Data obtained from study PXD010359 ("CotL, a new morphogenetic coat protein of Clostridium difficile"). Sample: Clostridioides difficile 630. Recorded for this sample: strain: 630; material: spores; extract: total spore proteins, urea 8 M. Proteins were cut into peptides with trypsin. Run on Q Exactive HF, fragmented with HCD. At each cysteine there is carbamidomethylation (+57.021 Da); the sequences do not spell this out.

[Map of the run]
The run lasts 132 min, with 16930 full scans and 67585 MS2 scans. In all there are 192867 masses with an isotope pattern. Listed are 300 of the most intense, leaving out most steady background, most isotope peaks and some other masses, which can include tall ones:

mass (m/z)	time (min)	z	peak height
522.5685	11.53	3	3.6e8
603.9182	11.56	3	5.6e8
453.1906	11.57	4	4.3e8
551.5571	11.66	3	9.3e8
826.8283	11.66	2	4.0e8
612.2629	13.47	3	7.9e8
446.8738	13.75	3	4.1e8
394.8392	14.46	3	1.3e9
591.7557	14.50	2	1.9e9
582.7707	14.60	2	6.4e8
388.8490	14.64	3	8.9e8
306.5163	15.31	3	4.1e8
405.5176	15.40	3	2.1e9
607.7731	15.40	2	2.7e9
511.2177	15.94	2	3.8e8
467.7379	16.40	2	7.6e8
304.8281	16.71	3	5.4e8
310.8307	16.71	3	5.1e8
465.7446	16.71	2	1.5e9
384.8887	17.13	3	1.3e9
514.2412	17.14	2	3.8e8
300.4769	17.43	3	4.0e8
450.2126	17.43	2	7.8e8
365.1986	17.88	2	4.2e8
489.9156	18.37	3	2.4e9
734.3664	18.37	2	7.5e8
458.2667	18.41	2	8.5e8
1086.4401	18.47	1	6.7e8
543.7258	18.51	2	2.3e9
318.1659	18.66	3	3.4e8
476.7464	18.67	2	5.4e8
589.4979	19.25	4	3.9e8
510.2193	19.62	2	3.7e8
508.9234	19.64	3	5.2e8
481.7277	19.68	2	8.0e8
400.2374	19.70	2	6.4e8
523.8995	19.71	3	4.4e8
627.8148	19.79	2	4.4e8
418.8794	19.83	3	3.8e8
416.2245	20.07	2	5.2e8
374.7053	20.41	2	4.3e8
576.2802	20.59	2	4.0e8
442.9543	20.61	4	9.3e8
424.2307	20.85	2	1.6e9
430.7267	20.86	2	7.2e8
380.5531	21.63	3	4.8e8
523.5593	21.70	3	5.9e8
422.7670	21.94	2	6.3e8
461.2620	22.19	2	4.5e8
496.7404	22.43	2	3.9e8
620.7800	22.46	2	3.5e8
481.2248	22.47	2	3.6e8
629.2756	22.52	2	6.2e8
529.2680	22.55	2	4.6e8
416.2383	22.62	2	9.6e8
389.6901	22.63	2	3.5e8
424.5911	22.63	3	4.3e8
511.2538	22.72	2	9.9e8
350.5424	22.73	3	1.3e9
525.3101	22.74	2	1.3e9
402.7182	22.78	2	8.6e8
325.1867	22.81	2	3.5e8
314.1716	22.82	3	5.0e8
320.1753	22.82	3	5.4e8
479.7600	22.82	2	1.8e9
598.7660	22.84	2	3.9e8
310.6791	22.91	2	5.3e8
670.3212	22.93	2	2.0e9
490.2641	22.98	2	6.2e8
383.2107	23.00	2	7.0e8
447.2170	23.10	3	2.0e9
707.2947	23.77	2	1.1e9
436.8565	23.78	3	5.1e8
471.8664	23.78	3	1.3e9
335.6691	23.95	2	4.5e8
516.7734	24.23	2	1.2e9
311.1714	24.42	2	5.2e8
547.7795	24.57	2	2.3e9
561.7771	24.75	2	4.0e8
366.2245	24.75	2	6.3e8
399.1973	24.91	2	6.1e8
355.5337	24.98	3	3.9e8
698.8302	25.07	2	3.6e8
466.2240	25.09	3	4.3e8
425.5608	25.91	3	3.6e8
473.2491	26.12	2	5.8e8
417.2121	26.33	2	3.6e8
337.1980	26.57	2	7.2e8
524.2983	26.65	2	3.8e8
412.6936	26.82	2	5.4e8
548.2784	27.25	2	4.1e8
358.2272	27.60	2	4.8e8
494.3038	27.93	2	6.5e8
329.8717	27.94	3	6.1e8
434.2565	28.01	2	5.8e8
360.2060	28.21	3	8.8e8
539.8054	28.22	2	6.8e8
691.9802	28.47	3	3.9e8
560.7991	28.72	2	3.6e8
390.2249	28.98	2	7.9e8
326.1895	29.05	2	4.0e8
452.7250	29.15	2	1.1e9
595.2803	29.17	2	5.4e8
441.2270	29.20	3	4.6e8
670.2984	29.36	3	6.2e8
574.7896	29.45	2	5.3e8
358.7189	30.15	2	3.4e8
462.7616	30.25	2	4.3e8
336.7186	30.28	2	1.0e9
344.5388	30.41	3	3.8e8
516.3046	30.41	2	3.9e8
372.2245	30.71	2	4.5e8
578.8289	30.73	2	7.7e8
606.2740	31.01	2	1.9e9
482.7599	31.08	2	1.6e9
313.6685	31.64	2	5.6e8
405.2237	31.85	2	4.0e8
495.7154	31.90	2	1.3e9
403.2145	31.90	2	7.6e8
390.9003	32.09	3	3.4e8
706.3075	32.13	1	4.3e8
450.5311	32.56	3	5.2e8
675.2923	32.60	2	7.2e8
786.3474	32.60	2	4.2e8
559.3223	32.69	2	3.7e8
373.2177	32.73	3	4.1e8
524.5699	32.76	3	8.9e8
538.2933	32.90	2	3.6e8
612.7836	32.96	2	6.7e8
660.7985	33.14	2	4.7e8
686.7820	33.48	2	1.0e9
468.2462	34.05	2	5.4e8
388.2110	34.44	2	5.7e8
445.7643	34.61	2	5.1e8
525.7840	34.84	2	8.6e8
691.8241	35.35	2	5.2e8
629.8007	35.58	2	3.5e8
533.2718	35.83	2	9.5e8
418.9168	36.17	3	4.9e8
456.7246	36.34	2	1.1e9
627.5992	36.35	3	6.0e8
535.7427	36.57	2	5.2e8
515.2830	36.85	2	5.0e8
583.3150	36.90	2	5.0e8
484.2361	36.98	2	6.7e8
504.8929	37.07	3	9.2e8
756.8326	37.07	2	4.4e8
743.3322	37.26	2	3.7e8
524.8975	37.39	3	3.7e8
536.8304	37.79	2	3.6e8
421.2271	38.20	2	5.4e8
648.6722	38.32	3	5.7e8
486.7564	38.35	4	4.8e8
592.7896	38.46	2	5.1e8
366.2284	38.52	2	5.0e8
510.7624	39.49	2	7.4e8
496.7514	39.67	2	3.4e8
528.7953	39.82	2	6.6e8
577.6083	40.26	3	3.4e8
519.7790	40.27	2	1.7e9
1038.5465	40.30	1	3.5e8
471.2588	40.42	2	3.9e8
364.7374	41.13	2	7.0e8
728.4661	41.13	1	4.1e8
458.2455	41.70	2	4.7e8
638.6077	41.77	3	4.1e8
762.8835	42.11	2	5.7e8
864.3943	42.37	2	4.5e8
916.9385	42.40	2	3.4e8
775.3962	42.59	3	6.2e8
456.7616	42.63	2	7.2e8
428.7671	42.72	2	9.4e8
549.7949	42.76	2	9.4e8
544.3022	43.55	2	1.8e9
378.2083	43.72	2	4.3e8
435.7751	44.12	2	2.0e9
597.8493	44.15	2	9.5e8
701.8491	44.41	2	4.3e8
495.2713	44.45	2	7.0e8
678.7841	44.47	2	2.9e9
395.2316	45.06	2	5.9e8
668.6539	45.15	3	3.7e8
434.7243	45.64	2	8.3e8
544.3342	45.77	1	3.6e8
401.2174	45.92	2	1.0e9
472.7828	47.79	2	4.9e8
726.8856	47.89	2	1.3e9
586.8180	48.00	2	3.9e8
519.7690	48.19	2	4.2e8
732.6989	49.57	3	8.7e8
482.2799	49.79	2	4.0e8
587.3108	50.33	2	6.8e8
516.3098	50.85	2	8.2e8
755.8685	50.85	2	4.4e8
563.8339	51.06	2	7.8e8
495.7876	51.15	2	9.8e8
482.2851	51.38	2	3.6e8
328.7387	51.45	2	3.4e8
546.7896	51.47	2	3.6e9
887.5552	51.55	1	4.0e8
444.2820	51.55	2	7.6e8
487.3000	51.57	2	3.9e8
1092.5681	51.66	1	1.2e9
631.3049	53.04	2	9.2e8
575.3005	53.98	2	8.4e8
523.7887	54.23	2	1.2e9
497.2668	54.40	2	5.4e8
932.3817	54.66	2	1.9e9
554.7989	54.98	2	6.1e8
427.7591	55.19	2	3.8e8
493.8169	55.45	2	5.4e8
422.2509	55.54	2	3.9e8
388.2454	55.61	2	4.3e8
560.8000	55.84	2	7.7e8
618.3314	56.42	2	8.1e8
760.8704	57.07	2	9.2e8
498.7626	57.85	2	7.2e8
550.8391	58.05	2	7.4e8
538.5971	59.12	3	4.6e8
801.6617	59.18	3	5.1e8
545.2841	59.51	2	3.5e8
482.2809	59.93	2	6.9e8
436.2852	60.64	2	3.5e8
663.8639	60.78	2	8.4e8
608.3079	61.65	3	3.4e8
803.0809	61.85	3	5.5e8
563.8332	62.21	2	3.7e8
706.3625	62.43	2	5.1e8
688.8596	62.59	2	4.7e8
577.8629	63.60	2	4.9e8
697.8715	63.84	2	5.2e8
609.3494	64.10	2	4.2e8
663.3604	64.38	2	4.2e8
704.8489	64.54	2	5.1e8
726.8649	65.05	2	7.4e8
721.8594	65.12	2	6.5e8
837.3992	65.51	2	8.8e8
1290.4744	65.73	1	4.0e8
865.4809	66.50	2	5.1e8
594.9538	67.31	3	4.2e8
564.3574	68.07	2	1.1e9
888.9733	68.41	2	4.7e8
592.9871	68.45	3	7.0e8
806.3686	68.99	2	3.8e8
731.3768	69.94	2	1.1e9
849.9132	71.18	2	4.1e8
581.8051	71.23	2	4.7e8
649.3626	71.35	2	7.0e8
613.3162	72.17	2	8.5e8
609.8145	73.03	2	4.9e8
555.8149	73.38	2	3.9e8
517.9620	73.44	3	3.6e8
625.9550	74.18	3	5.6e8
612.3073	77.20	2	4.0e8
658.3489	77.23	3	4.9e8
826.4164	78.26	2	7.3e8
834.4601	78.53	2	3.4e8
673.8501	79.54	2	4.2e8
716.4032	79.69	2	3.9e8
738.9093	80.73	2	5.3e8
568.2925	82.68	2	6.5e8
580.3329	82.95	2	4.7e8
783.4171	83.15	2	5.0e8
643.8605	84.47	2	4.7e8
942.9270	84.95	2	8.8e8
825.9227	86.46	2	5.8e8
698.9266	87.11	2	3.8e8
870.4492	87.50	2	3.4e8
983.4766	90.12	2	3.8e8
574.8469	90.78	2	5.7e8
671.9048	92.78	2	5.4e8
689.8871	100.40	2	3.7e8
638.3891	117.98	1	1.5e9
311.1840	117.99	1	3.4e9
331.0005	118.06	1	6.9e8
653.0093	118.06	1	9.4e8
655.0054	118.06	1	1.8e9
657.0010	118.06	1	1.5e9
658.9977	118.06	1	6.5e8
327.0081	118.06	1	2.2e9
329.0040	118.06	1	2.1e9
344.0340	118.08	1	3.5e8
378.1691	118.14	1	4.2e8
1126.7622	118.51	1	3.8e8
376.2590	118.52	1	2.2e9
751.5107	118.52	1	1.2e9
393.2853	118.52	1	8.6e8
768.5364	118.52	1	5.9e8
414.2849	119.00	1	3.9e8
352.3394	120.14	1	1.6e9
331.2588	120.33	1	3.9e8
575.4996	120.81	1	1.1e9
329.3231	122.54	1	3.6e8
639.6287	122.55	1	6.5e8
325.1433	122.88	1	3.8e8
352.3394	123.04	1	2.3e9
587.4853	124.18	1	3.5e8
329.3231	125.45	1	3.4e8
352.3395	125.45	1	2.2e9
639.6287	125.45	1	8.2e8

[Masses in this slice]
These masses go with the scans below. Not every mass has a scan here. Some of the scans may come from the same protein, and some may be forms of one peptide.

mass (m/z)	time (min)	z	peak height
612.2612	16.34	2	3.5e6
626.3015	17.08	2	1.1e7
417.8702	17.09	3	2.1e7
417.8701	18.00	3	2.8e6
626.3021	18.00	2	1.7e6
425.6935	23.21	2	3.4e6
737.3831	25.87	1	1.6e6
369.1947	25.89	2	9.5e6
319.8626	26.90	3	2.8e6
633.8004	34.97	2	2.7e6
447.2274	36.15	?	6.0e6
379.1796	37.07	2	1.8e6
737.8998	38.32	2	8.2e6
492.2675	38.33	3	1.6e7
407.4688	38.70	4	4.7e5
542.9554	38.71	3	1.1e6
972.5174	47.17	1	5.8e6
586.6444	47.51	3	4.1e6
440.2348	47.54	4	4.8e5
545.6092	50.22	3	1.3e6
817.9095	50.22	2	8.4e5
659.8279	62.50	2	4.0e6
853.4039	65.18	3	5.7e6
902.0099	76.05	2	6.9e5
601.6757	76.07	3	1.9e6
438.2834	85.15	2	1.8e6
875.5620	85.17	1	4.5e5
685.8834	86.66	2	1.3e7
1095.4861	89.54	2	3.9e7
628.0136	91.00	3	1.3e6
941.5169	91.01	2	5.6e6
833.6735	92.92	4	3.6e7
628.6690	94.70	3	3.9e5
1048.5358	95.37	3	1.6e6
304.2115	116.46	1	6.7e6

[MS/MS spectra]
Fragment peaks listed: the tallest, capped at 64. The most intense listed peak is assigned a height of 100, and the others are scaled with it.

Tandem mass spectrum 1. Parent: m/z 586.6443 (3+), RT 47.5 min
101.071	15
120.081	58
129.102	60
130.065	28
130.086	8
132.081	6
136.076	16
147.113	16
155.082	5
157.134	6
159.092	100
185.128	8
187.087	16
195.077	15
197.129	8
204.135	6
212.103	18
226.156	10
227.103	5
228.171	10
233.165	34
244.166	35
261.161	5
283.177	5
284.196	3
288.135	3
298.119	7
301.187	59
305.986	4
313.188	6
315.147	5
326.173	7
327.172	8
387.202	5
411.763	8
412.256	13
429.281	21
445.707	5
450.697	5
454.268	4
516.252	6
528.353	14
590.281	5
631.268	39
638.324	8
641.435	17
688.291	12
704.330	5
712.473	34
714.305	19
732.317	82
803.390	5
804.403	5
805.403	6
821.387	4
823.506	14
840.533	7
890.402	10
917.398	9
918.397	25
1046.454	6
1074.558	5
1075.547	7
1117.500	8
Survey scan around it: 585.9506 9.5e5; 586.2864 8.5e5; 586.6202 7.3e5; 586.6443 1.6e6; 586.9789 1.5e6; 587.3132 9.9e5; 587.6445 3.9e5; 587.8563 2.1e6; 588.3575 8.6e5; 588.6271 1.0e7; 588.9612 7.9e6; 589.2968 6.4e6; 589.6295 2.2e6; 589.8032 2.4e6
Peak annotations: 101.071 -> Imm-Q, 129.102 -> y1-H2O+, 130.086 -> y1-NH3+, 147.113 -> y1+, 155.082 -> int(PG), 157.134 -> int(AL-CO), 159.092 -> Imm-W, 185.128 -> int(AL), 204.135 -> y2+, 226.156 -> int(KP), 228.171 -> int(VK), 283.177 -> y3-H2O+, 284.196 -> int(ALV), 288.135 -> int(TW), 301.187 -> y3+, 313.188 -> int(QAL), 315.147 -> int(WQ), 387.202 -> b3+, 412.256 -> y4-NH3+, 429.281 -> y4+, 450.697 -> b7-H2O++, 528.353 -> y5+, 631.268 -> b5+, 641.435 -> y6+, 712.473 -> y7+, 714.305 -> b6-H2O+, 732.317 -> b6+, 823.506 -> y8-NH3+, 840.533 -> y8+, 890.402 -> a7+, 918.397 -> b7+, 1046.454 -> b8+, 1117.500 -> b9+
Peptide call: RTEEDTWQALVKPGK (confidence 99%)

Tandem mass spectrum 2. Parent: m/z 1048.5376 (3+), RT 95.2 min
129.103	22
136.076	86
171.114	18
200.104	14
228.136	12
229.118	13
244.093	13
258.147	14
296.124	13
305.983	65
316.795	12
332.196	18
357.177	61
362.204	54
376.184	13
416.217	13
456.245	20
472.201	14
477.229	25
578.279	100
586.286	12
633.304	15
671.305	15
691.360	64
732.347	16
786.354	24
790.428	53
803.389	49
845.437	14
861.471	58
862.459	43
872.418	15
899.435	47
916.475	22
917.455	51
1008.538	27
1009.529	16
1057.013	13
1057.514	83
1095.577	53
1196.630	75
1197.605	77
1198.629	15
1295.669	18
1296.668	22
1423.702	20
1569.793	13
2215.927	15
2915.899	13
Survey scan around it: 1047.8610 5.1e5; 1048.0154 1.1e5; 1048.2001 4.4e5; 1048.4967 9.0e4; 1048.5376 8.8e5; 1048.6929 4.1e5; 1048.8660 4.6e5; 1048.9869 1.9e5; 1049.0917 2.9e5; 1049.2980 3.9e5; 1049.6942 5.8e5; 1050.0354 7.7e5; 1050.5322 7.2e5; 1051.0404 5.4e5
Peak annotations: 129.103 -> y1-H2O+, 171.114 -> int(AV), 228.136 -> b2+, 229.118 -> int(EV), 244.093 -> int(NE), 258.147 -> y2-NH3+, 332.196 -> int(FIA), 357.177 -> b3+, 362.204 -> y3+, 376.184 -> int(VEF), 456.245 -> b4+, 472.201 -> int(NEVE), 477.229 -> y4+, 578.279 -> y5+, 691.360 -> y6+, 732.347 -> b6+, 790.428 -> y7+, 845.437 -> b7+, 861.471 -> y8+, 899.435 -> b8-NH3+, 916.475 -> b8+, 1008.538 -> y9+, 1057.013 -> y21++, 1057.514 -> y21++ isotope, 1095.577 -> y10+, 1196.630 -> y11+, 1295.669 -> y12+, 1296.668 -> y12+ isotope
Peptide call: INEVEFIAIPTTSGTGSEVTSFAVITDSQK at M+2 (confidence 99%)

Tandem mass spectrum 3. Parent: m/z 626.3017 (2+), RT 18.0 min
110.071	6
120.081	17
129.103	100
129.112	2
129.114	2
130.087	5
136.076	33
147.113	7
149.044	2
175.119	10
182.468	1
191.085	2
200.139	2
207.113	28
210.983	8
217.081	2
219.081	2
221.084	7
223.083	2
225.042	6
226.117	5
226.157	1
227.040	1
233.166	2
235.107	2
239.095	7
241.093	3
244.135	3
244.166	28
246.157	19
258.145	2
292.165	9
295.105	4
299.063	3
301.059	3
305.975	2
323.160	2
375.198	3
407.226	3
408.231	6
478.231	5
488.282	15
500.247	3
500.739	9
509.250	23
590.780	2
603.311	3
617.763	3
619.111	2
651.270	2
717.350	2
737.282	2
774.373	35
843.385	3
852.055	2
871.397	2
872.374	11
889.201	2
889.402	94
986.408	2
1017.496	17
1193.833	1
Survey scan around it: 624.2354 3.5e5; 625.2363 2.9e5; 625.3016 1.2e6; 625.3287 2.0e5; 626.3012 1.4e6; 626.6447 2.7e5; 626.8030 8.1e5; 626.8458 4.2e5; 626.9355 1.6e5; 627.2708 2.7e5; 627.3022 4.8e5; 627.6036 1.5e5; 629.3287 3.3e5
Peak annotations: 129.114 -> Imm-R, 136.076 -> Imm-Y, 175.119 -> y1+, 207.113 -> a2+, 235.107 -> b2+, 246.157 -> y2+, 292.165 -> int(YK), 375.198 -> y3+, 478.231 -> b4+, 488.282 -> y4+, 500.247 -> y9-H2O++, 500.739 -> y9-NH3++, 509.250 -> y9++, 590.780 -> y10++, 603.311 -> y5+, 717.350 -> y6+, 774.373 -> y7+, 871.397 -> y8-H2O+, 872.374 -> y8-NH3+, 889.402 -> y8+, 1017.496 -> y9+
Peptide call: AYKDGNDIEAR (confidence 99%)

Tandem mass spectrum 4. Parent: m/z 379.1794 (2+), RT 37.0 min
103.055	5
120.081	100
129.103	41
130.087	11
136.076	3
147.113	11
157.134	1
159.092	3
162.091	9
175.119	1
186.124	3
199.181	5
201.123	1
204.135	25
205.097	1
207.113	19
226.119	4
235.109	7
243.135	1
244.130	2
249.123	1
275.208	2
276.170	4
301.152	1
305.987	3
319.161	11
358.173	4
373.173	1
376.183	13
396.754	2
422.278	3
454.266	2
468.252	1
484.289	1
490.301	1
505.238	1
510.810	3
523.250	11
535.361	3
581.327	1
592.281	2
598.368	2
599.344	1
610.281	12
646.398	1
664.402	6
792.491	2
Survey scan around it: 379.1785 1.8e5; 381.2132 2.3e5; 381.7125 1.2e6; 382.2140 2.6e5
Peak annotations: 120.081 -> Imm-F, 129.103 -> y1-H2O+, 130.087 -> y1-NH3+, 147.113 -> y1+, 186.124 -> y2-H2O+, 204.135 -> y2+, 205.097 -> int(FG), 207.113 -> a2+, 235.109 -> b2+, 301.152 -> y3-H2O+, 319.161 -> y3+, 358.173 -> y4-H2O+, 376.183 -> y4+, 523.250 -> y5+, 610.281 -> y6+
Peptide call: FSFGN(+0.98)GK (confidence 99%)

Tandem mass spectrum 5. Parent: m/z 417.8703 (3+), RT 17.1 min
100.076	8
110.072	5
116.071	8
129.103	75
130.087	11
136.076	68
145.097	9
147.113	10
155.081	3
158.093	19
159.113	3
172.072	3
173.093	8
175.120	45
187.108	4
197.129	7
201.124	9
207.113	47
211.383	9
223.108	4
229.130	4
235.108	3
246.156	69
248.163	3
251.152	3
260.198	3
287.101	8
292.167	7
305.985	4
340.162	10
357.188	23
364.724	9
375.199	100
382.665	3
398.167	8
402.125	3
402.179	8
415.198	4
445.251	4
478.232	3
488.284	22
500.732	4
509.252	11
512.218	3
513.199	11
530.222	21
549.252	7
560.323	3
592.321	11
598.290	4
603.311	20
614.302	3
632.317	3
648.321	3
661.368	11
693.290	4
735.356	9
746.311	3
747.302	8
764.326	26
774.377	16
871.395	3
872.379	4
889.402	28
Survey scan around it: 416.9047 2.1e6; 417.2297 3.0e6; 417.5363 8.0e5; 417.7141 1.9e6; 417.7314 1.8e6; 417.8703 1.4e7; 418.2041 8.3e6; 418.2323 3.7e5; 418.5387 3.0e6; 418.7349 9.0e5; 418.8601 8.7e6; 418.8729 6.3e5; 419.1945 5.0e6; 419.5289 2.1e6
Same neutral mass as scan 3, in a different charge state. Shared peaks include scan 3's y1+, y2+, y3+, y4+, y5+, y7+, y8+ and y9++.
Peak annotations: 136.076 -> Imm-Y, 158.093 -> y1-NH3+, 172.072 -> int(GN), 175.120 -> y1+, 207.113 -> a2+, 229.130 -> y2-NH3+, 235.108 -> b2+, 246.156 -> y2+, 287.101 -> int(DGN), 292.167 -> int(YK), 357.188 -> y3-H2O+, 375.199 -> y3+, 382.665 -> b7++, 402.125 -> int(DGND), 415.198 -> int(KDGN), 478.232 -> b4+, 488.284 -> y4+, 509.252 -> y9++, 603.311 -> y5+, 746.311 -> b7-H2O+, 747.302 -> b7-NH3+, 764.326 -> b7+, 774.377 -> y7+, 871.395 -> y8-H2O+, 872.379 -> y8-NH3+, 889.402 -> y8+
Peptide call: AYKDGNDIEAR (confidence 99%)

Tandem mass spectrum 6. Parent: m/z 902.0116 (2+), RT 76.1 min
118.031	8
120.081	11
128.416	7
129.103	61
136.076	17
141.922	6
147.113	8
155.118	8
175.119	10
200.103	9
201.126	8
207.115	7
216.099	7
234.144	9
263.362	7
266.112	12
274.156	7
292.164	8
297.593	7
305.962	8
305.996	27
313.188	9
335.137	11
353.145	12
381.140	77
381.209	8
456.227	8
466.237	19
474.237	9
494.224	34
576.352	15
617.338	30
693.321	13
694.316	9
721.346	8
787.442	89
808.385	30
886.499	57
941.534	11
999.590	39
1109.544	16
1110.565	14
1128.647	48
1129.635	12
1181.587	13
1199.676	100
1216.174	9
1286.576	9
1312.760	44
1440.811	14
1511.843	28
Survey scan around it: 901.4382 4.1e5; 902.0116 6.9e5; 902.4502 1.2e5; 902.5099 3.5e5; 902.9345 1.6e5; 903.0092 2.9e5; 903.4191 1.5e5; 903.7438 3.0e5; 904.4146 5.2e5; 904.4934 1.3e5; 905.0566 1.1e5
Peak annotations: 136.076 -> Imm-Y, 175.119 -> y1+, 200.103 -> int(AQ), 216.099 -> int(GSA), 274.156 -> b2-H2O+, 292.164 -> b2+, 313.188 -> int(AQI), 474.237 -> b4-NH3+, 617.338 -> y6+, 787.442 -> y8+, 886.499 -> y9+, 999.590 -> y10+, 1128.647 -> y11+, 1199.676 -> y12+, 1312.760 -> y13+, 1440.811 -> y14+, 1511.843 -> y15+
Peptide call: KYAQIAELVGLGSANIR (confidence 99%)

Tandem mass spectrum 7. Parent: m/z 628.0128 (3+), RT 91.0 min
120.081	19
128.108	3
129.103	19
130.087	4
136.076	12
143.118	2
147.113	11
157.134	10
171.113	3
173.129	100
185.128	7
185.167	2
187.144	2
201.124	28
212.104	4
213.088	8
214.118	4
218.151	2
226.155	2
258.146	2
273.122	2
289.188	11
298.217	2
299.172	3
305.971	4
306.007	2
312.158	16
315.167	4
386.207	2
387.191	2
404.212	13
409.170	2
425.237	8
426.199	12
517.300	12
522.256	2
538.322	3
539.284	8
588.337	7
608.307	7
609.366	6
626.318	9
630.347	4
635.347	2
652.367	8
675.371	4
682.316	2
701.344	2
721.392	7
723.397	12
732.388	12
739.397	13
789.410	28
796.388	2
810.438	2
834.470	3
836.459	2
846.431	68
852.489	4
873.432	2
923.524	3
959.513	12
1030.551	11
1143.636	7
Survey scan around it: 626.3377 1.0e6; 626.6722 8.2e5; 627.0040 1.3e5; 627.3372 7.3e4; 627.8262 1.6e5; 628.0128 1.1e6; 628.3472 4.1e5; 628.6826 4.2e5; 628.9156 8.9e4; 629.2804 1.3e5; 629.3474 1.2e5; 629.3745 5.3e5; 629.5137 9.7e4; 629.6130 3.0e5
Peak annotations: 129.103 -> y1-H2O+, 130.087 -> y1-NH3+, 143.118 -> int(LG-CO), 147.113 -> y1+, 157.134 -> int(IA-CO), 171.113 -> int(LG), 173.129 -> a2+, 185.128 -> int(IA), 201.124 -> b2+, 212.104 -> int(NP), 213.088 -> int(PD), 218.151 -> y2+, 273.122 -> int(GGSA), 289.188 -> y3+, 299.172 -> int(ALGG), 312.158 -> int(PDV), 315.167 -> b3+, 386.207 -> y4-H2O+, 387.191 -> y4-NH3+, 404.212 -> y4+, 425.237 -> int(PDVI), 426.199 -> int(NPDV), 517.300 -> y5+, 538.322 -> int(PDVII), 588.337 -> y6+, 608.307 -> b6-H2O+, 609.366 -> int(PDVIIA), 626.318 -> b6+, 675.371 -> y7+, 721.392 -> b7-H2O+, 732.388 -> y8+, 739.397 -> b7+, 789.410 -> y9+, 834.470 -> b8-H2O+, 846.431 -> y10+, 852.489 -> b8+, 923.524 -> b9+, 959.513 -> y11+, 1030.551 -> y12+, 1143.636 -> y13+
Peptide call: SINPDVIIALGGGSAIDAAK (confidence 99%)

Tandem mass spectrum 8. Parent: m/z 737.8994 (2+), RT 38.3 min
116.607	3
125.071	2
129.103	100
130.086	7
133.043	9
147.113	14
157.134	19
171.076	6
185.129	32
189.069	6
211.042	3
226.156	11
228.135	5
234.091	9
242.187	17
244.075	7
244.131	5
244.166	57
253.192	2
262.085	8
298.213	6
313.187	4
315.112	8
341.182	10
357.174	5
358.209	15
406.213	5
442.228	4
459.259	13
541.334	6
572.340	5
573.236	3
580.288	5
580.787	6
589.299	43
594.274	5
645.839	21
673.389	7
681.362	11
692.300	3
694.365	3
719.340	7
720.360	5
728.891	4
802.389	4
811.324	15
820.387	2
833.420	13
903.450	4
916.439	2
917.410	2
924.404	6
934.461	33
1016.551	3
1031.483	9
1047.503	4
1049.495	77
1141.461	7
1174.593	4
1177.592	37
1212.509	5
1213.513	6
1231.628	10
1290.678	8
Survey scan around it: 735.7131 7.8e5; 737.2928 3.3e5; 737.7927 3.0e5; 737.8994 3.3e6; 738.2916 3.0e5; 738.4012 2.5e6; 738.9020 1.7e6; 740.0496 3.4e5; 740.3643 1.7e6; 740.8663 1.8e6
Peak annotations: 129.103 -> y1-H2O+, 130.086 -> y1-NH3+, 133.043 -> Imm-C(cam), 147.113 -> y1+, 157.134 -> a2+, 185.129 -> b2+, 226.156 -> y2-H2O+, 242.187 -> int(IK), 244.131 -> int(KD), 244.166 -> y2+, 298.213 -> b3+, 341.182 -> y3-NH3+, 358.209 -> y3+, 442.228 -> y4-NH3+, 459.259 -> y4+, 541.334 -> b5+, 572.340 -> y5+, 580.288 -> y10-H2O++, 580.787 -> y10-NH3++, 589.299 -> y10++, 645.839 -> y11++, 673.389 -> y6+, 681.362 -> y12++, 728.891 -> precursor-H2O++, 833.420 -> y7+, 934.461 -> y8+, 1016.551 -> b9+, 1031.483 -> y9-H2O+, 1049.495 -> y9+, 1177.592 -> y10+, 1231.628 -> b11+, 1290.678 -> y11+
Peptide call: LAIKDTCTLTNPK (confidence 99%)
Apparently also in the isolation window: CTAGCIGCGMCVK (2+, m/z 737.29): 262.085 -> b2+, 406.213 -> y3+, 594.274 -> y5+, 811.324 -> y7+, 1141.461 -> y10+, 1212.509 -> y11+

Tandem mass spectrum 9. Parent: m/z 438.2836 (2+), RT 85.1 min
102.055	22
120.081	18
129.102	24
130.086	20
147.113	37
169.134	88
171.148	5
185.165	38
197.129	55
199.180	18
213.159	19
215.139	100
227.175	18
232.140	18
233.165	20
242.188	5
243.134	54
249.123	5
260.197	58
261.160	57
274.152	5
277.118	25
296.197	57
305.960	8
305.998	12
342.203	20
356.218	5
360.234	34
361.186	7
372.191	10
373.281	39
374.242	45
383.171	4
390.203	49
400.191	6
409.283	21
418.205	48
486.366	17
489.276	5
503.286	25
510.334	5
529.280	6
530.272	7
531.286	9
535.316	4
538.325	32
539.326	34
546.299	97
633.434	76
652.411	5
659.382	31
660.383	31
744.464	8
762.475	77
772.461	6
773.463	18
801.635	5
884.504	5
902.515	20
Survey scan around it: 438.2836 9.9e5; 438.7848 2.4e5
Peak annotations: 102.055 -> Imm-E, 120.081 -> Imm-F, 129.102 -> y1-H2O+, 130.086 -> y1-NH3+, 147.113 -> y1+, 215.139 -> a2+, 242.188 -> y2-H2O+, 243.134 -> b2+, 260.197 -> y2+, 372.191 -> b3-H2O+, 373.281 -> y3+, 374.242 -> int(FLL), 390.203 -> b3+, 486.366 -> y4+, 503.286 -> b4+, 633.434 -> y5+, 744.464 -> y6-H2O+, 762.475 -> y6+
Peptide call: IEFLLLK (confidence 99%)

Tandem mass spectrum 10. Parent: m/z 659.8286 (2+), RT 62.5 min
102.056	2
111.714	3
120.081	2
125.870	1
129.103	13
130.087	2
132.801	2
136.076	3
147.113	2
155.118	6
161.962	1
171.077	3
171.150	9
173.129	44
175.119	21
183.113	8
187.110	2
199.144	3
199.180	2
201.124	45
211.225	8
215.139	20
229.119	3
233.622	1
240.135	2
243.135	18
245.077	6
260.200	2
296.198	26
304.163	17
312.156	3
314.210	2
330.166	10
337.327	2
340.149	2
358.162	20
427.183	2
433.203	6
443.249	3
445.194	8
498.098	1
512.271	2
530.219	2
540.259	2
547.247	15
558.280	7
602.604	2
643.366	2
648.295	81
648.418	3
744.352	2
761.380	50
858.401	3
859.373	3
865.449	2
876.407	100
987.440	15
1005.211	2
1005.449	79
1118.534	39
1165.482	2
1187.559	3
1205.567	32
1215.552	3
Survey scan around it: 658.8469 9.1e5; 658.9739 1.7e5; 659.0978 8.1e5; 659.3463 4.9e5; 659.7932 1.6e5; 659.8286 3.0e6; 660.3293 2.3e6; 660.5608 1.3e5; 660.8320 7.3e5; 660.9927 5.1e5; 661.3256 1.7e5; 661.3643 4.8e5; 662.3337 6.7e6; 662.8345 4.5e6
Peak annotations: 102.056 -> Imm-E, 173.129 -> a2+, 175.119 -> y1+, 183.113 -> b2-H2O+, 201.124 -> b2+, 215.139 -> int(IT), 229.119 -> int(DI), 243.135 -> int(LE), 245.077 -> int(ED), 296.198 -> b3-H2O+, 304.163 -> y2+, 312.156 -> int(SLE-H2O), 314.210 -> b3+, 330.166 -> int(SLE), 340.149 -> int(LED-H2O), 358.162 -> int(LED), 433.203 -> y3+, 443.249 -> b4+, 445.194 -> int(SLED), 530.219 -> y4-NH3+, 547.247 -> y4+, 558.280 -> b5+, 648.295 -> y5+, 744.352 -> y6-NH3+, 761.380 -> y6+, 858.401 -> y7-H2O+, 859.373 -> y7-NH3+, 876.407 -> y7+, 987.440 -> y8-H2O+, 1005.449 -> y8+, 1118.534 -> y9+, 1187.559 -> y10-H2O+, 1205.567 -> y10+
Peptide call: LSLEDITNEER (confidence 99%)

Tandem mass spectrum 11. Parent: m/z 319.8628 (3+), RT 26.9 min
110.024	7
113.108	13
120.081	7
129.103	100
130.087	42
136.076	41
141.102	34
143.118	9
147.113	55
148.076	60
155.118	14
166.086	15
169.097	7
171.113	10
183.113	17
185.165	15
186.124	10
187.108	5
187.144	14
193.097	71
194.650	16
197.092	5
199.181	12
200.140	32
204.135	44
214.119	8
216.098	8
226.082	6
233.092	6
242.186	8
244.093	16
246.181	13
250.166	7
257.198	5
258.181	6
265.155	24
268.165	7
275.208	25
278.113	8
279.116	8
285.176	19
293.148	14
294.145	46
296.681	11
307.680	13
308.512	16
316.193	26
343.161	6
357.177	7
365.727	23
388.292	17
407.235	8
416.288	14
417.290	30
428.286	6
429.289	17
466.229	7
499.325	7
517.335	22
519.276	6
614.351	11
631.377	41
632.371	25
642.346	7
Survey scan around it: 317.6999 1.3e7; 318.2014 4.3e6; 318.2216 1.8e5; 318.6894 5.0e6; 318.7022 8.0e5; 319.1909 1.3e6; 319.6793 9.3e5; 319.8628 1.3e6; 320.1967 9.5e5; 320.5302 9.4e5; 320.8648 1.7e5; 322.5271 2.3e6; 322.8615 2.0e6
Peak annotations: 129.103 -> y1-H2O+, 130.087 -> y1-NH3+, 147.113 -> y1+, 194.650 -> y3++, 200.140 -> a2+, 250.166 -> y4-H2O++, 257.198 -> y2-H2O+, 258.181 -> y2-NH3+, 275.208 -> y2+, 307.680 -> y5-NH3++, 316.193 -> y5++, 343.161 -> int(VNE), 357.177 -> int(NEI), 365.727 -> y6++, 388.292 -> y3+, 499.325 -> y4-H2O+, 517.335 -> y4+, 614.351 -> y5-NH3+, 631.377 -> y5+
Peptide call: NLVNEIKK (confidence 99%)

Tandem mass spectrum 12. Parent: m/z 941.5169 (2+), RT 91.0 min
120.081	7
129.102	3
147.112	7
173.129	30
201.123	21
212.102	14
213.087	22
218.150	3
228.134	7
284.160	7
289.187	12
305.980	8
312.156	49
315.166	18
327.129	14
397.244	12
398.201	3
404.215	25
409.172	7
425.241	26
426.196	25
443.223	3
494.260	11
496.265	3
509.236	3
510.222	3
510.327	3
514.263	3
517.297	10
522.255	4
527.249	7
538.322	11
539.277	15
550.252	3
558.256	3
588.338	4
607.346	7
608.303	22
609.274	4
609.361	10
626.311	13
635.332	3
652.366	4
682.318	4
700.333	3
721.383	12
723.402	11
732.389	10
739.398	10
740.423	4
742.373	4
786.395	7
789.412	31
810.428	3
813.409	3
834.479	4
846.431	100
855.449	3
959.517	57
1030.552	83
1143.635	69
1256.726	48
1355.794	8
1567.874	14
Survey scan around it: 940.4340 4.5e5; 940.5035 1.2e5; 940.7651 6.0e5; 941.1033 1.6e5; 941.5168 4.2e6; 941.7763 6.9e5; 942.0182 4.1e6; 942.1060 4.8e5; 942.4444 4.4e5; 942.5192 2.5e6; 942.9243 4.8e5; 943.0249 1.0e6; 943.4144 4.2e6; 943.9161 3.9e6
The same neutral mass as scan 7, at another charge and at about the same time. Shared peaks include that scan's y5+, y6+, y8+, y9+, y10+, y11+, y12+ and y13+.
Peak annotations: 129.102 -> y1-H2O+, 147.112 -> y1+, 173.129 -> a2+, 201.123 -> b2+, 212.102 -> int(NP), 213.087 -> int(PD), 218.150 -> y2+, 228.134 -> int(IN), 289.187 -> y3+, 312.156 -> int(PDV), 315.166 -> b3+, 327.129 -> int(NPD), 404.215 -> y4+, 425.241 -> int(PDVI), 426.196 -> int(NPDV), 509.236 -> b5-H2O+, 510.222 -> b5-NH3+, 517.297 -> y5+, 527.249 -> b5+, 538.322 -> int(PDVII), 588.338 -> y6+, 608.303 -> b6-H2O+, 609.361 -> int(PDVIIA), 626.311 -> b6+, 721.383 -> b7-H2O+, 732.389 -> y8+, 739.398 -> b7+, 789.412 -> y9+, 834.479 -> b8-H2O+, 846.431 -> y10+, 959.517 -> y11+, 1030.552 -> y12+, 1143.635 -> y13+, 1256.726 -> y14+, 1355.794 -> y15+, 1567.874 -> y17+
Peptide call: SINPDVIIALGGGSAIDAAK (confidence 99%)

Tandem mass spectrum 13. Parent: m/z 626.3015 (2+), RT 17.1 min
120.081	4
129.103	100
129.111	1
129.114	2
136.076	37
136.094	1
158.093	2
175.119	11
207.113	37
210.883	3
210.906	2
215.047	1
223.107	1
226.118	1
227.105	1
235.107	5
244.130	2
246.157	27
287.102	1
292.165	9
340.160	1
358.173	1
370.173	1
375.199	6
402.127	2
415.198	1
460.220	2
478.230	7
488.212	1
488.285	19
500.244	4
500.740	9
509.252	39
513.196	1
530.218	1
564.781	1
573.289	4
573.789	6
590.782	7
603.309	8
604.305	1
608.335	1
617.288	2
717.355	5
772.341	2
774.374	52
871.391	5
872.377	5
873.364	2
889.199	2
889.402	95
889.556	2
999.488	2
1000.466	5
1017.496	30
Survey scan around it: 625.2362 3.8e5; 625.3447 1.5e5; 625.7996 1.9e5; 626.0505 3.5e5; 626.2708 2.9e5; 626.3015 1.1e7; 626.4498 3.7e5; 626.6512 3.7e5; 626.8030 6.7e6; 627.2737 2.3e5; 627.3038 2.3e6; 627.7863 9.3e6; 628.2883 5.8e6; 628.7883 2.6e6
Same precursor as scan 3. Recurring here: that scan's y4+, y5+, y6+, y7+, y8+, y9+, y9++ and y10++.
Peak annotations: 129.114 -> Imm-R, 136.076 -> Imm-Y, 158.093 -> y1-NH3+, 175.119 -> y1+, 207.113 -> a2+, 235.107 -> b2+, 244.130 -> int(KD), 246.157 -> y2+, 292.165 -> int(YK), 358.173 -> y3-NH3+, 375.199 -> y3+, 402.127 -> int(DGND), 460.220 -> b4-H2O+, 478.230 -> b4+, 488.285 -> y4+, 500.244 -> y9-H2O++, 500.740 -> y9-NH3++, 509.252 -> y9++, 590.782 -> y10++, 603.309 -> y5+, 717.355 -> y6+, 774.374 -> y7+, 871.391 -> y8-H2O+, 872.377 -> y8-NH3+, 889.402 -> y8+, 999.488 -> y9-H2O+, 1000.466 -> y9-NH3+, 1017.496 -> y9+
Peptide call: AYKDGNDIEAR (confidence 99%)

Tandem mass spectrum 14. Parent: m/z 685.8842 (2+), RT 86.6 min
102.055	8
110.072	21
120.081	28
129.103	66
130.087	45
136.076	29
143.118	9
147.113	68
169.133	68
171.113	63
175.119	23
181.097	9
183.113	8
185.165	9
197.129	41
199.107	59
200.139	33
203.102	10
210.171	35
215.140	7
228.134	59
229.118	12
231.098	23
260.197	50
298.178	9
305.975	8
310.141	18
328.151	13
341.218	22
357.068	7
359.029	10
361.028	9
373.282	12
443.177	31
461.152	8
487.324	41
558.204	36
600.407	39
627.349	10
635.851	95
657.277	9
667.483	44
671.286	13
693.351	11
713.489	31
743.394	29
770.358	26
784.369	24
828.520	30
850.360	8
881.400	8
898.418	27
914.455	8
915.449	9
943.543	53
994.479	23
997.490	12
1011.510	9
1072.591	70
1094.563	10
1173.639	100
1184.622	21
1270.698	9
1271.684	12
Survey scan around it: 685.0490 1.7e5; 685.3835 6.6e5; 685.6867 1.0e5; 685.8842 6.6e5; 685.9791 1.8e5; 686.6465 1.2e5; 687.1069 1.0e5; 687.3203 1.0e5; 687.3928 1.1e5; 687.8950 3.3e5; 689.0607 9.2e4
Peak annotations: 102.055 -> Imm-E, 129.103 -> y1-H2O+, 130.087 -> y1-NH3+, 147.113 -> y1+, 169.133 -> a2+, 171.113 -> int(PT-CO), 181.097 -> int(PT-H2O), 197.129 -> b2+, 199.107 -> int(PT), 200.139 -> int(IN-CO), 203.102 -> int(TE-CO), 228.134 -> int(IN), 229.118 -> int(DI), 231.098 -> int(TE), 260.197 -> y2+, 298.178 -> b3+, 310.141 -> int(PTE-H2O), 328.151 -> int(PTE), 341.218 -> int(IIN), 373.282 -> y3+, 443.177 -> int(PTED), 461.152 -> int(TEDD), 487.324 -> y4+, 558.204 -> int(PTEDD), 600.407 -> y5+, 635.851 -> y11++, 657.277 -> b6+, 671.286 -> int(PTEDDI), 713.489 -> y6+, 770.358 -> b7+, 828.520 -> y7+, 943.543 -> y8+, 997.490 -> b9+, 1072.591 -> y9+, 1173.639 -> y10+, 1270.698 -> y11+
Peptide call: VPTEDDIINILK at M+1 (confidence 99%)

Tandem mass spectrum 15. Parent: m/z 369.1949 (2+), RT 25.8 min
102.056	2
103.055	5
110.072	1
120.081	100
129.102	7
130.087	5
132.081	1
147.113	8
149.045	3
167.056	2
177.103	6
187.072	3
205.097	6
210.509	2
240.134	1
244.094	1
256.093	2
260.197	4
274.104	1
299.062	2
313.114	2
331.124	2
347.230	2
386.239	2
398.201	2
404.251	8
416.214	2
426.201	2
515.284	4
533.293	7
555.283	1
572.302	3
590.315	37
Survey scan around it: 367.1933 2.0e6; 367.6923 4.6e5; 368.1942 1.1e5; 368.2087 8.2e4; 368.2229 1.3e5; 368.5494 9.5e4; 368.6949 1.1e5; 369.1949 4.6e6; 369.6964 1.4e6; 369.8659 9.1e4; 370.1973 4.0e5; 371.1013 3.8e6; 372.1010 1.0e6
Peak annotations: 102.056 -> Imm-E, 120.081 -> Imm-F, 129.102 -> y1-H2O+, 130.087 -> y1-NH3+, 147.113 -> y1+, 177.103 -> a2+, 187.072 -> int(GE), 205.097 -> b2+, 244.094 -> int(GEG), 256.093 -> int(EGS-H2O), 260.197 -> y2+, 274.104 -> int(EGS), 331.124 -> int(GEGS), 347.230 -> y3+, 386.239 -> y4-H2O+, 404.251 -> y4+, 515.284 -> y5-H2O+, 533.293 -> y5+, 572.302 -> y6-H2O+, 590.315 -> y6+
Peptide call: FGEGSLK (confidence 99%)

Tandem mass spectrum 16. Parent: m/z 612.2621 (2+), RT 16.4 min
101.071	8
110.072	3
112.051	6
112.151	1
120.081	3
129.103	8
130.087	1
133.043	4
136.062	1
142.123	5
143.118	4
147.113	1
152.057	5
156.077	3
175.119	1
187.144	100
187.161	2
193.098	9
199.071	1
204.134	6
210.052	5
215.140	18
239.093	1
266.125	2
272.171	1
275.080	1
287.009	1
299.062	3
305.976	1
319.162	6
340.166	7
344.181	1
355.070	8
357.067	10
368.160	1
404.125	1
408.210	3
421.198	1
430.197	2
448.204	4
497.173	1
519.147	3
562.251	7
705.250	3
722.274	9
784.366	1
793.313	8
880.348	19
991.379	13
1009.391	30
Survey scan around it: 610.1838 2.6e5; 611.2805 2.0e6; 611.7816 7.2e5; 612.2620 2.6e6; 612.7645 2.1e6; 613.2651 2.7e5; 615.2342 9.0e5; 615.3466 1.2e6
Peak annotations: 129.103 -> y1-H2O+, 130.087 -> y1-NH3+, 133.043 -> Imm-C(cam), 147.113 -> y1+, 187.144 -> a2+, 204.134 -> y2+, 215.140 -> b2+, 275.080 -> int(CN), 319.162 -> y3+, 344.181 -> b3+, 404.125 -> int(CNE), 430.197 -> y4-H2O+, 448.204 -> y4+, 519.147 -> int(CNED), 562.251 -> y5+, 705.250 -> y6-NH3+, 722.274 -> y6+, 793.313 -> y7+, 880.348 -> y8+, 991.379 -> y9-H2O+, 1009.391 -> y9+
Peptide call: TIESACNEDGK (confidence 99%)

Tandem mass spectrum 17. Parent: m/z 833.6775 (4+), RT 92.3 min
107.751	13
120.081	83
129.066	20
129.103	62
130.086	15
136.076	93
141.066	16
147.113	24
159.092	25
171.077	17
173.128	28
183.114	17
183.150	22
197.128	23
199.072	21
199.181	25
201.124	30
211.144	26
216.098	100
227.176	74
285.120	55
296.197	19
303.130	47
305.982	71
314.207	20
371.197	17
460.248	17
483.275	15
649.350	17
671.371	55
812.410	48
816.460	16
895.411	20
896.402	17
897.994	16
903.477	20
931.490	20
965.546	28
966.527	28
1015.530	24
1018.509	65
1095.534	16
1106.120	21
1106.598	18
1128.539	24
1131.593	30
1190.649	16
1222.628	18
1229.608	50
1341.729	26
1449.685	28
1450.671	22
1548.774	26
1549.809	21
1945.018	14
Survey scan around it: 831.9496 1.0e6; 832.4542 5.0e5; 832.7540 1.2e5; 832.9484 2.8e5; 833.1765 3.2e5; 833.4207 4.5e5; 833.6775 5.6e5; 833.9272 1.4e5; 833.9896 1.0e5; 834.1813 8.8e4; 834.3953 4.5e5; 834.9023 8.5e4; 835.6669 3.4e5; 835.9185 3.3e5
Peak annotations: 129.103 -> y1-H2O+, 130.086 -> y1-NH3+, 136.076 -> Imm-Y, 147.113 -> y1+, 199.072 -> b2-NH3+, 216.098 -> b2+, 285.120 -> b3-H2O+, 296.197 -> int(SIL-H2O), 303.130 -> b3+, 314.207 -> int(SIL), 649.350 -> y6+, 812.410 -> y7+, 1229.608 -> y11+, 1449.685 -> y13+
Peptide call: TNSILLPHVIEYNSSIVGYTNTTYSDTAKK at M+2 (confidence 75%); or TNSILLPHVIEYN(+0.98)SSIVGYTNTTYSDTAKK at M+1 (confidence 10%)

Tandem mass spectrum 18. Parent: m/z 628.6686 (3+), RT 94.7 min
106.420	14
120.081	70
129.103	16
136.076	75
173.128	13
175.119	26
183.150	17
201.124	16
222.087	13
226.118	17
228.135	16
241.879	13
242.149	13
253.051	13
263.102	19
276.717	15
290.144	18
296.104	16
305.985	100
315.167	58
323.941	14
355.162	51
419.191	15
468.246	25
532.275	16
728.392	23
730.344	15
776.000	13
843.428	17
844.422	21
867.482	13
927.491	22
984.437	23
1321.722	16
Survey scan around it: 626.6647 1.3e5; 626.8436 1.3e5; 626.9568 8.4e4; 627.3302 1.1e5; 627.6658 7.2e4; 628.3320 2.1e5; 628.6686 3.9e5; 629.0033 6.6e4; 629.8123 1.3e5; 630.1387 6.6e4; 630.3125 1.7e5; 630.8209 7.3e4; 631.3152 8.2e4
Peak annotations: 120.081 -> Imm-F, 175.119 -> y1+, 263.102 -> b2+, 290.144 -> y2+, 315.167 -> y5++, 355.162 -> int(PQE), 419.191 -> y3+, 468.246 -> int(LPQE), 532.275 -> y4+, 728.392 -> y6+, 730.344 -> b6+, 843.428 -> b7+, 927.491 -> y8+
Peptide call: FDLPQELIAQVPIEDR at M+1 (confidence 99%)

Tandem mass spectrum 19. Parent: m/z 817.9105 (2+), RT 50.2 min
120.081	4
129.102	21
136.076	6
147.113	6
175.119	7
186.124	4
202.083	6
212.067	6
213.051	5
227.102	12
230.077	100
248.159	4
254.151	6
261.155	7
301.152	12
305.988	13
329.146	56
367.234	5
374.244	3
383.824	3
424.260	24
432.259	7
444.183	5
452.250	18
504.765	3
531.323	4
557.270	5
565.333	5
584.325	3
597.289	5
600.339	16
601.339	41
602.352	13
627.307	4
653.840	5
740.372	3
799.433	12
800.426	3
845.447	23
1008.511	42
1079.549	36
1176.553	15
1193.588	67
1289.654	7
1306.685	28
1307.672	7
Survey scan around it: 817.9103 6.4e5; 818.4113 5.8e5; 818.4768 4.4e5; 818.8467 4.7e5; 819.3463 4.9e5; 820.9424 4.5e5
Peak annotations: 136.076 -> Imm-Y, 175.119 -> y1+, 202.083 -> a2+, 212.067 -> b2-H2O+, 213.051 -> b2-NH3+, 230.077 -> b2+, 301.152 -> a3+, 329.146 -> b3+, 432.259 -> y3+, 504.765 -> y8++, 531.323 -> y4+, 597.289 -> y10++, 602.352 -> y5+, 627.307 -> b6+, 653.840 -> y11++, 845.447 -> y7+, 1008.511 -> y8+, 1079.549 -> y9+, 1176.553 -> y10-NH3+, 1193.588 -> y10+, 1289.654 -> y11-NH3+, 1306.685 -> y11+
Peptide call: DNVLNAYNEAVKER (confidence 99%)

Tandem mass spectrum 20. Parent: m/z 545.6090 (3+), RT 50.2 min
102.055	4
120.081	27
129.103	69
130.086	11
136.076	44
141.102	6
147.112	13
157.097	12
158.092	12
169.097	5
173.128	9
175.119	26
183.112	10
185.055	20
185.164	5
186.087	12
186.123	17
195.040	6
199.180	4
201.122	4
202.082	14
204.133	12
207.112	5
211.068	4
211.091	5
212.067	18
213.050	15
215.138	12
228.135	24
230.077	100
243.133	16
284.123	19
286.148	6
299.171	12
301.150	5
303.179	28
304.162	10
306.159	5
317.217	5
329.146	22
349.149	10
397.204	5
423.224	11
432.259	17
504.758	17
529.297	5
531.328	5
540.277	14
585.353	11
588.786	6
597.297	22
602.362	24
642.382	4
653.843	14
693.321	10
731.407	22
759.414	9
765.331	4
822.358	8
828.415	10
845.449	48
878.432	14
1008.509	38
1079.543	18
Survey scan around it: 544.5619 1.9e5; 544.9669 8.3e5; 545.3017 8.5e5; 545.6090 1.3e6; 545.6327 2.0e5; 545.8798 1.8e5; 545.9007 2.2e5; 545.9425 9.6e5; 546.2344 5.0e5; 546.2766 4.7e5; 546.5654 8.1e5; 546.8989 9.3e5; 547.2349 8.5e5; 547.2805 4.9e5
The same neutral mass as scan 19, at another charge and at about the same time. Shared peaks include scan 19's y4+, y5+, y7+, y8+, y8++, y9+, y10++ and y11++.
Peak annotations: 102.055 -> Imm-E, 136.076 -> Imm-Y, 158.092 -> y1-NH3+, 175.119 -> y1+, 186.087 -> int(NA), 202.082 -> a2+, 212.067 -> b2-H2O+, 213.050 -> b2-NH3+, 228.135 -> int(LN), 230.077 -> b2+, 286.148 -> y2-H2O+, 299.171 -> int(LNA), 301.150 -> a3+, 304.162 -> y2+, 329.146 -> b3+, 349.149 -> int(NAY), 423.224 -> y7++, 432.259 -> y3+, 504.758 -> y8++, 531.328 -> y4+, 540.277 -> y9++, 588.786 -> y10-NH3++, 597.297 -> y10++, 602.362 -> y5+, 653.843 -> y11++, 731.407 -> y6+, 828.415 -> y7-NH3+, 845.449 -> y7+, 1008.509 -> y8+, 1079.543 -> y9+
Peptide call: DNVLNAYNEAVKER (confidence 99%)

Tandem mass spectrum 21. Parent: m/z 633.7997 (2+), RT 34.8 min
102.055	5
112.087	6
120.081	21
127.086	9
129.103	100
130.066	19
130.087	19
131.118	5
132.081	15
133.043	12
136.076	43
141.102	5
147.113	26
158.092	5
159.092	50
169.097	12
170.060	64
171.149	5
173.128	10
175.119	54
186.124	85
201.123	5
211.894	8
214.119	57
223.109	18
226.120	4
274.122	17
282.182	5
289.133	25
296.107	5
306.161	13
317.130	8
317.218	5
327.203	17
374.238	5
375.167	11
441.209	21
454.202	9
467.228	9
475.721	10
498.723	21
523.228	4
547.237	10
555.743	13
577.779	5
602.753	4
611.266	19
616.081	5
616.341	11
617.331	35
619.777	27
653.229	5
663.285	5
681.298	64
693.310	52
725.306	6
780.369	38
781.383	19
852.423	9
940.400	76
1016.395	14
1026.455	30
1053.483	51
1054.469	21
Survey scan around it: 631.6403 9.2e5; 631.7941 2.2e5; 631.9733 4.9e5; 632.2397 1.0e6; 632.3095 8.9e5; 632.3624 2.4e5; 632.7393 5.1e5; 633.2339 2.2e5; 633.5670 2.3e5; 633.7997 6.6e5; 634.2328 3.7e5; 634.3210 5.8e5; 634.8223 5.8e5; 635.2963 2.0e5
Peak annotations: 112.087 -> Imm-R-NH3, 133.043 -> Imm-C(cam), 158.092 -> y1-NH3+, 175.119 -> y1+, 186.124 -> a2+, 214.119 -> b2+, 317.130 -> int(CVG), 327.203 -> b3+, 523.228 -> y4+, 663.285 -> y6-H2O+, 681.298 -> y6+, 780.369 -> y7+, 940.400 -> y8+, 1053.483 -> y9+
Peptide call: NVICVGTTSCR (confidence 99%)

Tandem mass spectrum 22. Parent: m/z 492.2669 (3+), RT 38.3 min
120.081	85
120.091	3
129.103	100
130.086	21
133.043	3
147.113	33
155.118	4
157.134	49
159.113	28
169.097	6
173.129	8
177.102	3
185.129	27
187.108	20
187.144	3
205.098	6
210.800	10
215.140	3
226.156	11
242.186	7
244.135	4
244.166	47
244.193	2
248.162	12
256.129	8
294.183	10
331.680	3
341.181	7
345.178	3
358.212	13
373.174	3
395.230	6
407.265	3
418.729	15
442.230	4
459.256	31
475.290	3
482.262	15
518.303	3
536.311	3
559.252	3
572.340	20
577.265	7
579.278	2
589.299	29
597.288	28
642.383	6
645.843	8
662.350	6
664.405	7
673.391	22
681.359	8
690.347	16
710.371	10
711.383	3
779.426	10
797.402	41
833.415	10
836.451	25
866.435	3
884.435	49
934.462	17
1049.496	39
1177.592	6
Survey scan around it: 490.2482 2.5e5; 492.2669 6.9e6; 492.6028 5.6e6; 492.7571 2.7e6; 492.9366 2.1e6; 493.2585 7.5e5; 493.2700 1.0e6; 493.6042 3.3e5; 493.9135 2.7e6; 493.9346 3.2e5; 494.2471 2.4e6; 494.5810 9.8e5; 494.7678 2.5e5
Same neutral mass as scan 8, in a different charge state and at about the same time. Shared peaks include scan 8's y6+, y7+, y8+, y9+, y10+, y10++, y11++ and y12++.
Peak annotations: 129.103 -> y1-H2O+, 130.086 -> y1-NH3+, 133.043 -> Imm-C(cam), 147.113 -> y1+, 157.134 -> a2+, 185.129 -> b2+, 226.156 -> y2-H2O+, 244.166 -> y2+, 341.181 -> y3-NH3+, 345.178 -> int(KDT), 358.212 -> y3+, 442.230 -> y4-NH3+, 459.256 -> y4+, 572.340 -> y5+, 589.299 -> y10++, 642.383 -> b6+, 645.843 -> y11++, 673.391 -> y6+, 681.359 -> y12++, 833.415 -> y7+, 934.462 -> y8+, 1049.496 -> y9+, 1177.592 -> y10+
Peptide call: LAIKDTCTLTNPK (confidence 99%)
Apparently also in the isolation window: VSSIDSFTK (2+, m/z 492.26): 187.108 -> b2+, 248.162 -> y2+, 395.230 -> y3+, 482.262 -> y4+, 597.288 -> y5+, 710.371 -> y6+, 797.402 -> y7+, 884.435 -> y8+

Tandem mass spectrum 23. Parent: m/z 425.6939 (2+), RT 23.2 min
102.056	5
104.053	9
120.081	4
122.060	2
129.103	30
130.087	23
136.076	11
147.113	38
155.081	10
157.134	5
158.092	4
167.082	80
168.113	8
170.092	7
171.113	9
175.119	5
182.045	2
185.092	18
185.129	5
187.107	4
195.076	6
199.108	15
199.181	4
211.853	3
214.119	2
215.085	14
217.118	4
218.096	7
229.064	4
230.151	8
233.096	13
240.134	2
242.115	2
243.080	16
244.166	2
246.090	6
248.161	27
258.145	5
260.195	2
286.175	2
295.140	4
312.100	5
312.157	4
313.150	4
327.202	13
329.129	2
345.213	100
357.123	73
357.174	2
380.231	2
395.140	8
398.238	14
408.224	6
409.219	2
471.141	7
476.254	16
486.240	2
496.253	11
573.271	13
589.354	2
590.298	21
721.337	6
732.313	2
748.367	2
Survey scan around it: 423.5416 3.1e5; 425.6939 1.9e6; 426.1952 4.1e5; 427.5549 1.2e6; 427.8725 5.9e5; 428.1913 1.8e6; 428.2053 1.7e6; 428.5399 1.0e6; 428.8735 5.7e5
Peak annotations: 102.056 -> a1+, 104.053 -> Imm-M, 129.103 -> y1-H2O+, 130.087 -> y1-NH3+, 147.113 -> y1+, 171.113 -> int(PT-CO), 199.108 -> int(PT), 218.096 -> int(MN-CO), 230.151 -> y2-H2O+, 233.096 -> a2+, 243.080 -> b2-H2O+, 246.090 -> int(MN), 248.161 -> y2+, 327.202 -> y3-H2O+, 345.213 -> y3+, 357.123 -> b3-H2O+, 476.254 -> y4+, 573.271 -> y5-NH3+, 590.298 -> y5+, 721.337 -> y6+
Peptide call: EMNMPTK (confidence 99%)

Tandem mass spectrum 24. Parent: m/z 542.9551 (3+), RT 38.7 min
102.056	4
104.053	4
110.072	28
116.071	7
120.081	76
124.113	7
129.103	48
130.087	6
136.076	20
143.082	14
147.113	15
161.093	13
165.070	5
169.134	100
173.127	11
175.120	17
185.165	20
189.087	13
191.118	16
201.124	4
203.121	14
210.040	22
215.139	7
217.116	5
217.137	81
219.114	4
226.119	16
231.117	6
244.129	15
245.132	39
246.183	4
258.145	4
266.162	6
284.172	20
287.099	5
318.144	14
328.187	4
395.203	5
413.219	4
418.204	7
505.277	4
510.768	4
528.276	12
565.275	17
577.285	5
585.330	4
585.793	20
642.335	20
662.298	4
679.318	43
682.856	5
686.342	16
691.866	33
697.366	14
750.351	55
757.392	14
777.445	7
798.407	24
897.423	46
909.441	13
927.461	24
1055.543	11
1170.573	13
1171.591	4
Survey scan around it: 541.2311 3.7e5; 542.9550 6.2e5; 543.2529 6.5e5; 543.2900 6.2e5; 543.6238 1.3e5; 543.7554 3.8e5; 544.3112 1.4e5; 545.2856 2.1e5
Peak annotations: 102.056 -> Imm-E, 104.053 -> Imm-M, 110.072 -> Imm-H, 129.103 -> y1-H2O+, 130.087 -> y1-NH3+, 147.113 -> y1+, 217.137 -> a2+, 245.132 -> b2+, 266.162 -> y2-H2O+, 284.172 -> y2+, 328.187 -> int(VLD), 395.203 -> y3-H2O+, 413.219 -> y3+, 528.276 -> y9++, 577.285 -> y10-NH3++, 585.793 -> y10++, 642.335 -> y11++, 682.856 -> y12-H2O++, 691.866 -> y12++, 697.366 -> y6+, 757.392 -> y13++, 798.407 -> y7+, 909.441 -> y8-H2O+, 927.461 -> y8+, 1055.543 -> y9+, 1170.573 -> y10+
Peptide call: LMVLDKETGNIEHK (confidence 99%)

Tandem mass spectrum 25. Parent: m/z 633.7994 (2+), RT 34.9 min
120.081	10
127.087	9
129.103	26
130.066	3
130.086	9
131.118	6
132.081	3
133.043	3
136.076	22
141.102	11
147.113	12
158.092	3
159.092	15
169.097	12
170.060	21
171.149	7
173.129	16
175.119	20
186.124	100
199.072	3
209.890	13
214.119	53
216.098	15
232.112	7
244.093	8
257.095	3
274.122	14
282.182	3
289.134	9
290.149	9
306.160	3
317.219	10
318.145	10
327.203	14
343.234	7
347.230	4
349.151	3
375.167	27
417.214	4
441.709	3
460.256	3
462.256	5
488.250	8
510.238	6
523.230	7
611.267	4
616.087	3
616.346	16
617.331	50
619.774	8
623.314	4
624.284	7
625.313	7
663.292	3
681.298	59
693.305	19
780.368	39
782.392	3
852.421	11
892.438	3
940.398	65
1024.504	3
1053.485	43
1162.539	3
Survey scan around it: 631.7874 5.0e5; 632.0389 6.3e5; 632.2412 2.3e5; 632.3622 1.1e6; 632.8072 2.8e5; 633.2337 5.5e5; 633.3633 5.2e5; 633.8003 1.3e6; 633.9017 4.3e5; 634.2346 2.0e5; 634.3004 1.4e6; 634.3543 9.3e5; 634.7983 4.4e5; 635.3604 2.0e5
The same precursor as scan 21 and at about the same time. The peaks in common include that scan's b2+, b3+, y1+, y4+, y6+, y7+, y8+ and y9+.
Peak annotations: 133.043 -> Imm-C(cam), 158.092 -> y1-NH3+, 175.119 -> y1+, 186.124 -> a2+, 214.119 -> b2+, 274.122 -> int(IC), 327.203 -> b3+, 523.230 -> y4+, 624.284 -> y5+, 625.313 -> b6-H2O+, 663.292 -> y6-H2O+, 681.298 -> y6+, 780.368 -> y7+, 940.398 -> y8+, 1053.485 -> y9+
Peptide call: NVICVGTTSCR (confidence 99%)

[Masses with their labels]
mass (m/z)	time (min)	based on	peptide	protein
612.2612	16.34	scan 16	TIESACNEDGK	queA
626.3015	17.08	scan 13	AYKDGNDIEAR	eutG
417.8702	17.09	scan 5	AYKDGNDIEAR	eutG
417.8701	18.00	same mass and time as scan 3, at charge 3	AYKDGNDIEAR	eutG
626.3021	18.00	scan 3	AYKDGNDIEAR	eutG
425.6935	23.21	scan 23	EMNMPTK	eutG
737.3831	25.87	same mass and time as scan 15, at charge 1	FGEGSLK	eutG
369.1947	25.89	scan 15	FGEGSLK	eutG
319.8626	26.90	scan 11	NLVNEIKK	eutG
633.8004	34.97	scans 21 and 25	NVICVGTTSCR	queA
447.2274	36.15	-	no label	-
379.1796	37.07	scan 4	FSFGN(+0.98)GK	queA
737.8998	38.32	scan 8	LAIKDTCTLTNPK	eutG
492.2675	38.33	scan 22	LAIKDTCTLTNPK	eutG
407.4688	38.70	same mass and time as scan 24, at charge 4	LMVLDKETGNIEHK	queA
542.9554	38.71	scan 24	LMVLDKETGNIEHK	queA
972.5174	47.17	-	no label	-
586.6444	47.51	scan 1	RTEEDTWQALVKPGK	queA
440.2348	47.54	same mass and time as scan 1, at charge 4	RTEEDTWQALVKPGK	queA
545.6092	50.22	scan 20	DNVLNAYNEAVKER	queA
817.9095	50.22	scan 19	DNVLNAYNEAVKER	queA
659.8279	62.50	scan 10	LSLEDITNEER	eutG
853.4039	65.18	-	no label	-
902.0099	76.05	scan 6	KYAQIAELVGLGSANIR	eutG
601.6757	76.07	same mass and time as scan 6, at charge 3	KYAQIAELVGLGSANIR	eutG
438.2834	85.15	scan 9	IEFLLLK	queA
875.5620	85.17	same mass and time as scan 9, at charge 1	IEFLLLK	queA
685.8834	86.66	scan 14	VPTEDDIINILK at M+1	eutG
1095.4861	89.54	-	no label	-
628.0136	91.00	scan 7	SINPDVIIALGGGSAIDAAK	eutG
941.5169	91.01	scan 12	SINPDVIIALGGGSAIDAAK	eutG
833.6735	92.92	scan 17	TNSILLPHVIEYNSSIVGYTNTTYSDTAKK at M+2 (uncertain)	eutG
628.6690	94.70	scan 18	FDLPQELIAQVPIEDR at M+1	queA
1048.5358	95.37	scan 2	INEVEFIAIPTTSGTGSEVTSFAVITDSQK at M+2	eutG
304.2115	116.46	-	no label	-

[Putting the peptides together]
- Scans 1, 4, 9, 16, 18, 19, 20, 21, 24 and 25: 8 peptides of S-adenosylmethionine:tRNA ribosyltransferase-isomerase (queA, Q183N9). These scans cover residues 8-23, 28-41, 79-100, 108-114, 248-269 and 315-328 of its 341 residues.
- Scans 2, 3, 5, 6, 7, 8, 10, 11, 12, 13, 14, 15, 17, 22 and 23: 11 peptides of Ethanolamine iron-dependent Alcohol dehydrogenase (eutG, Q187L6). These scans cover residues 12-18, 78-97, 109-138, 211-221, 261-306, 311-318, 322-328, 334-344 and 349-373 of its 376 residues.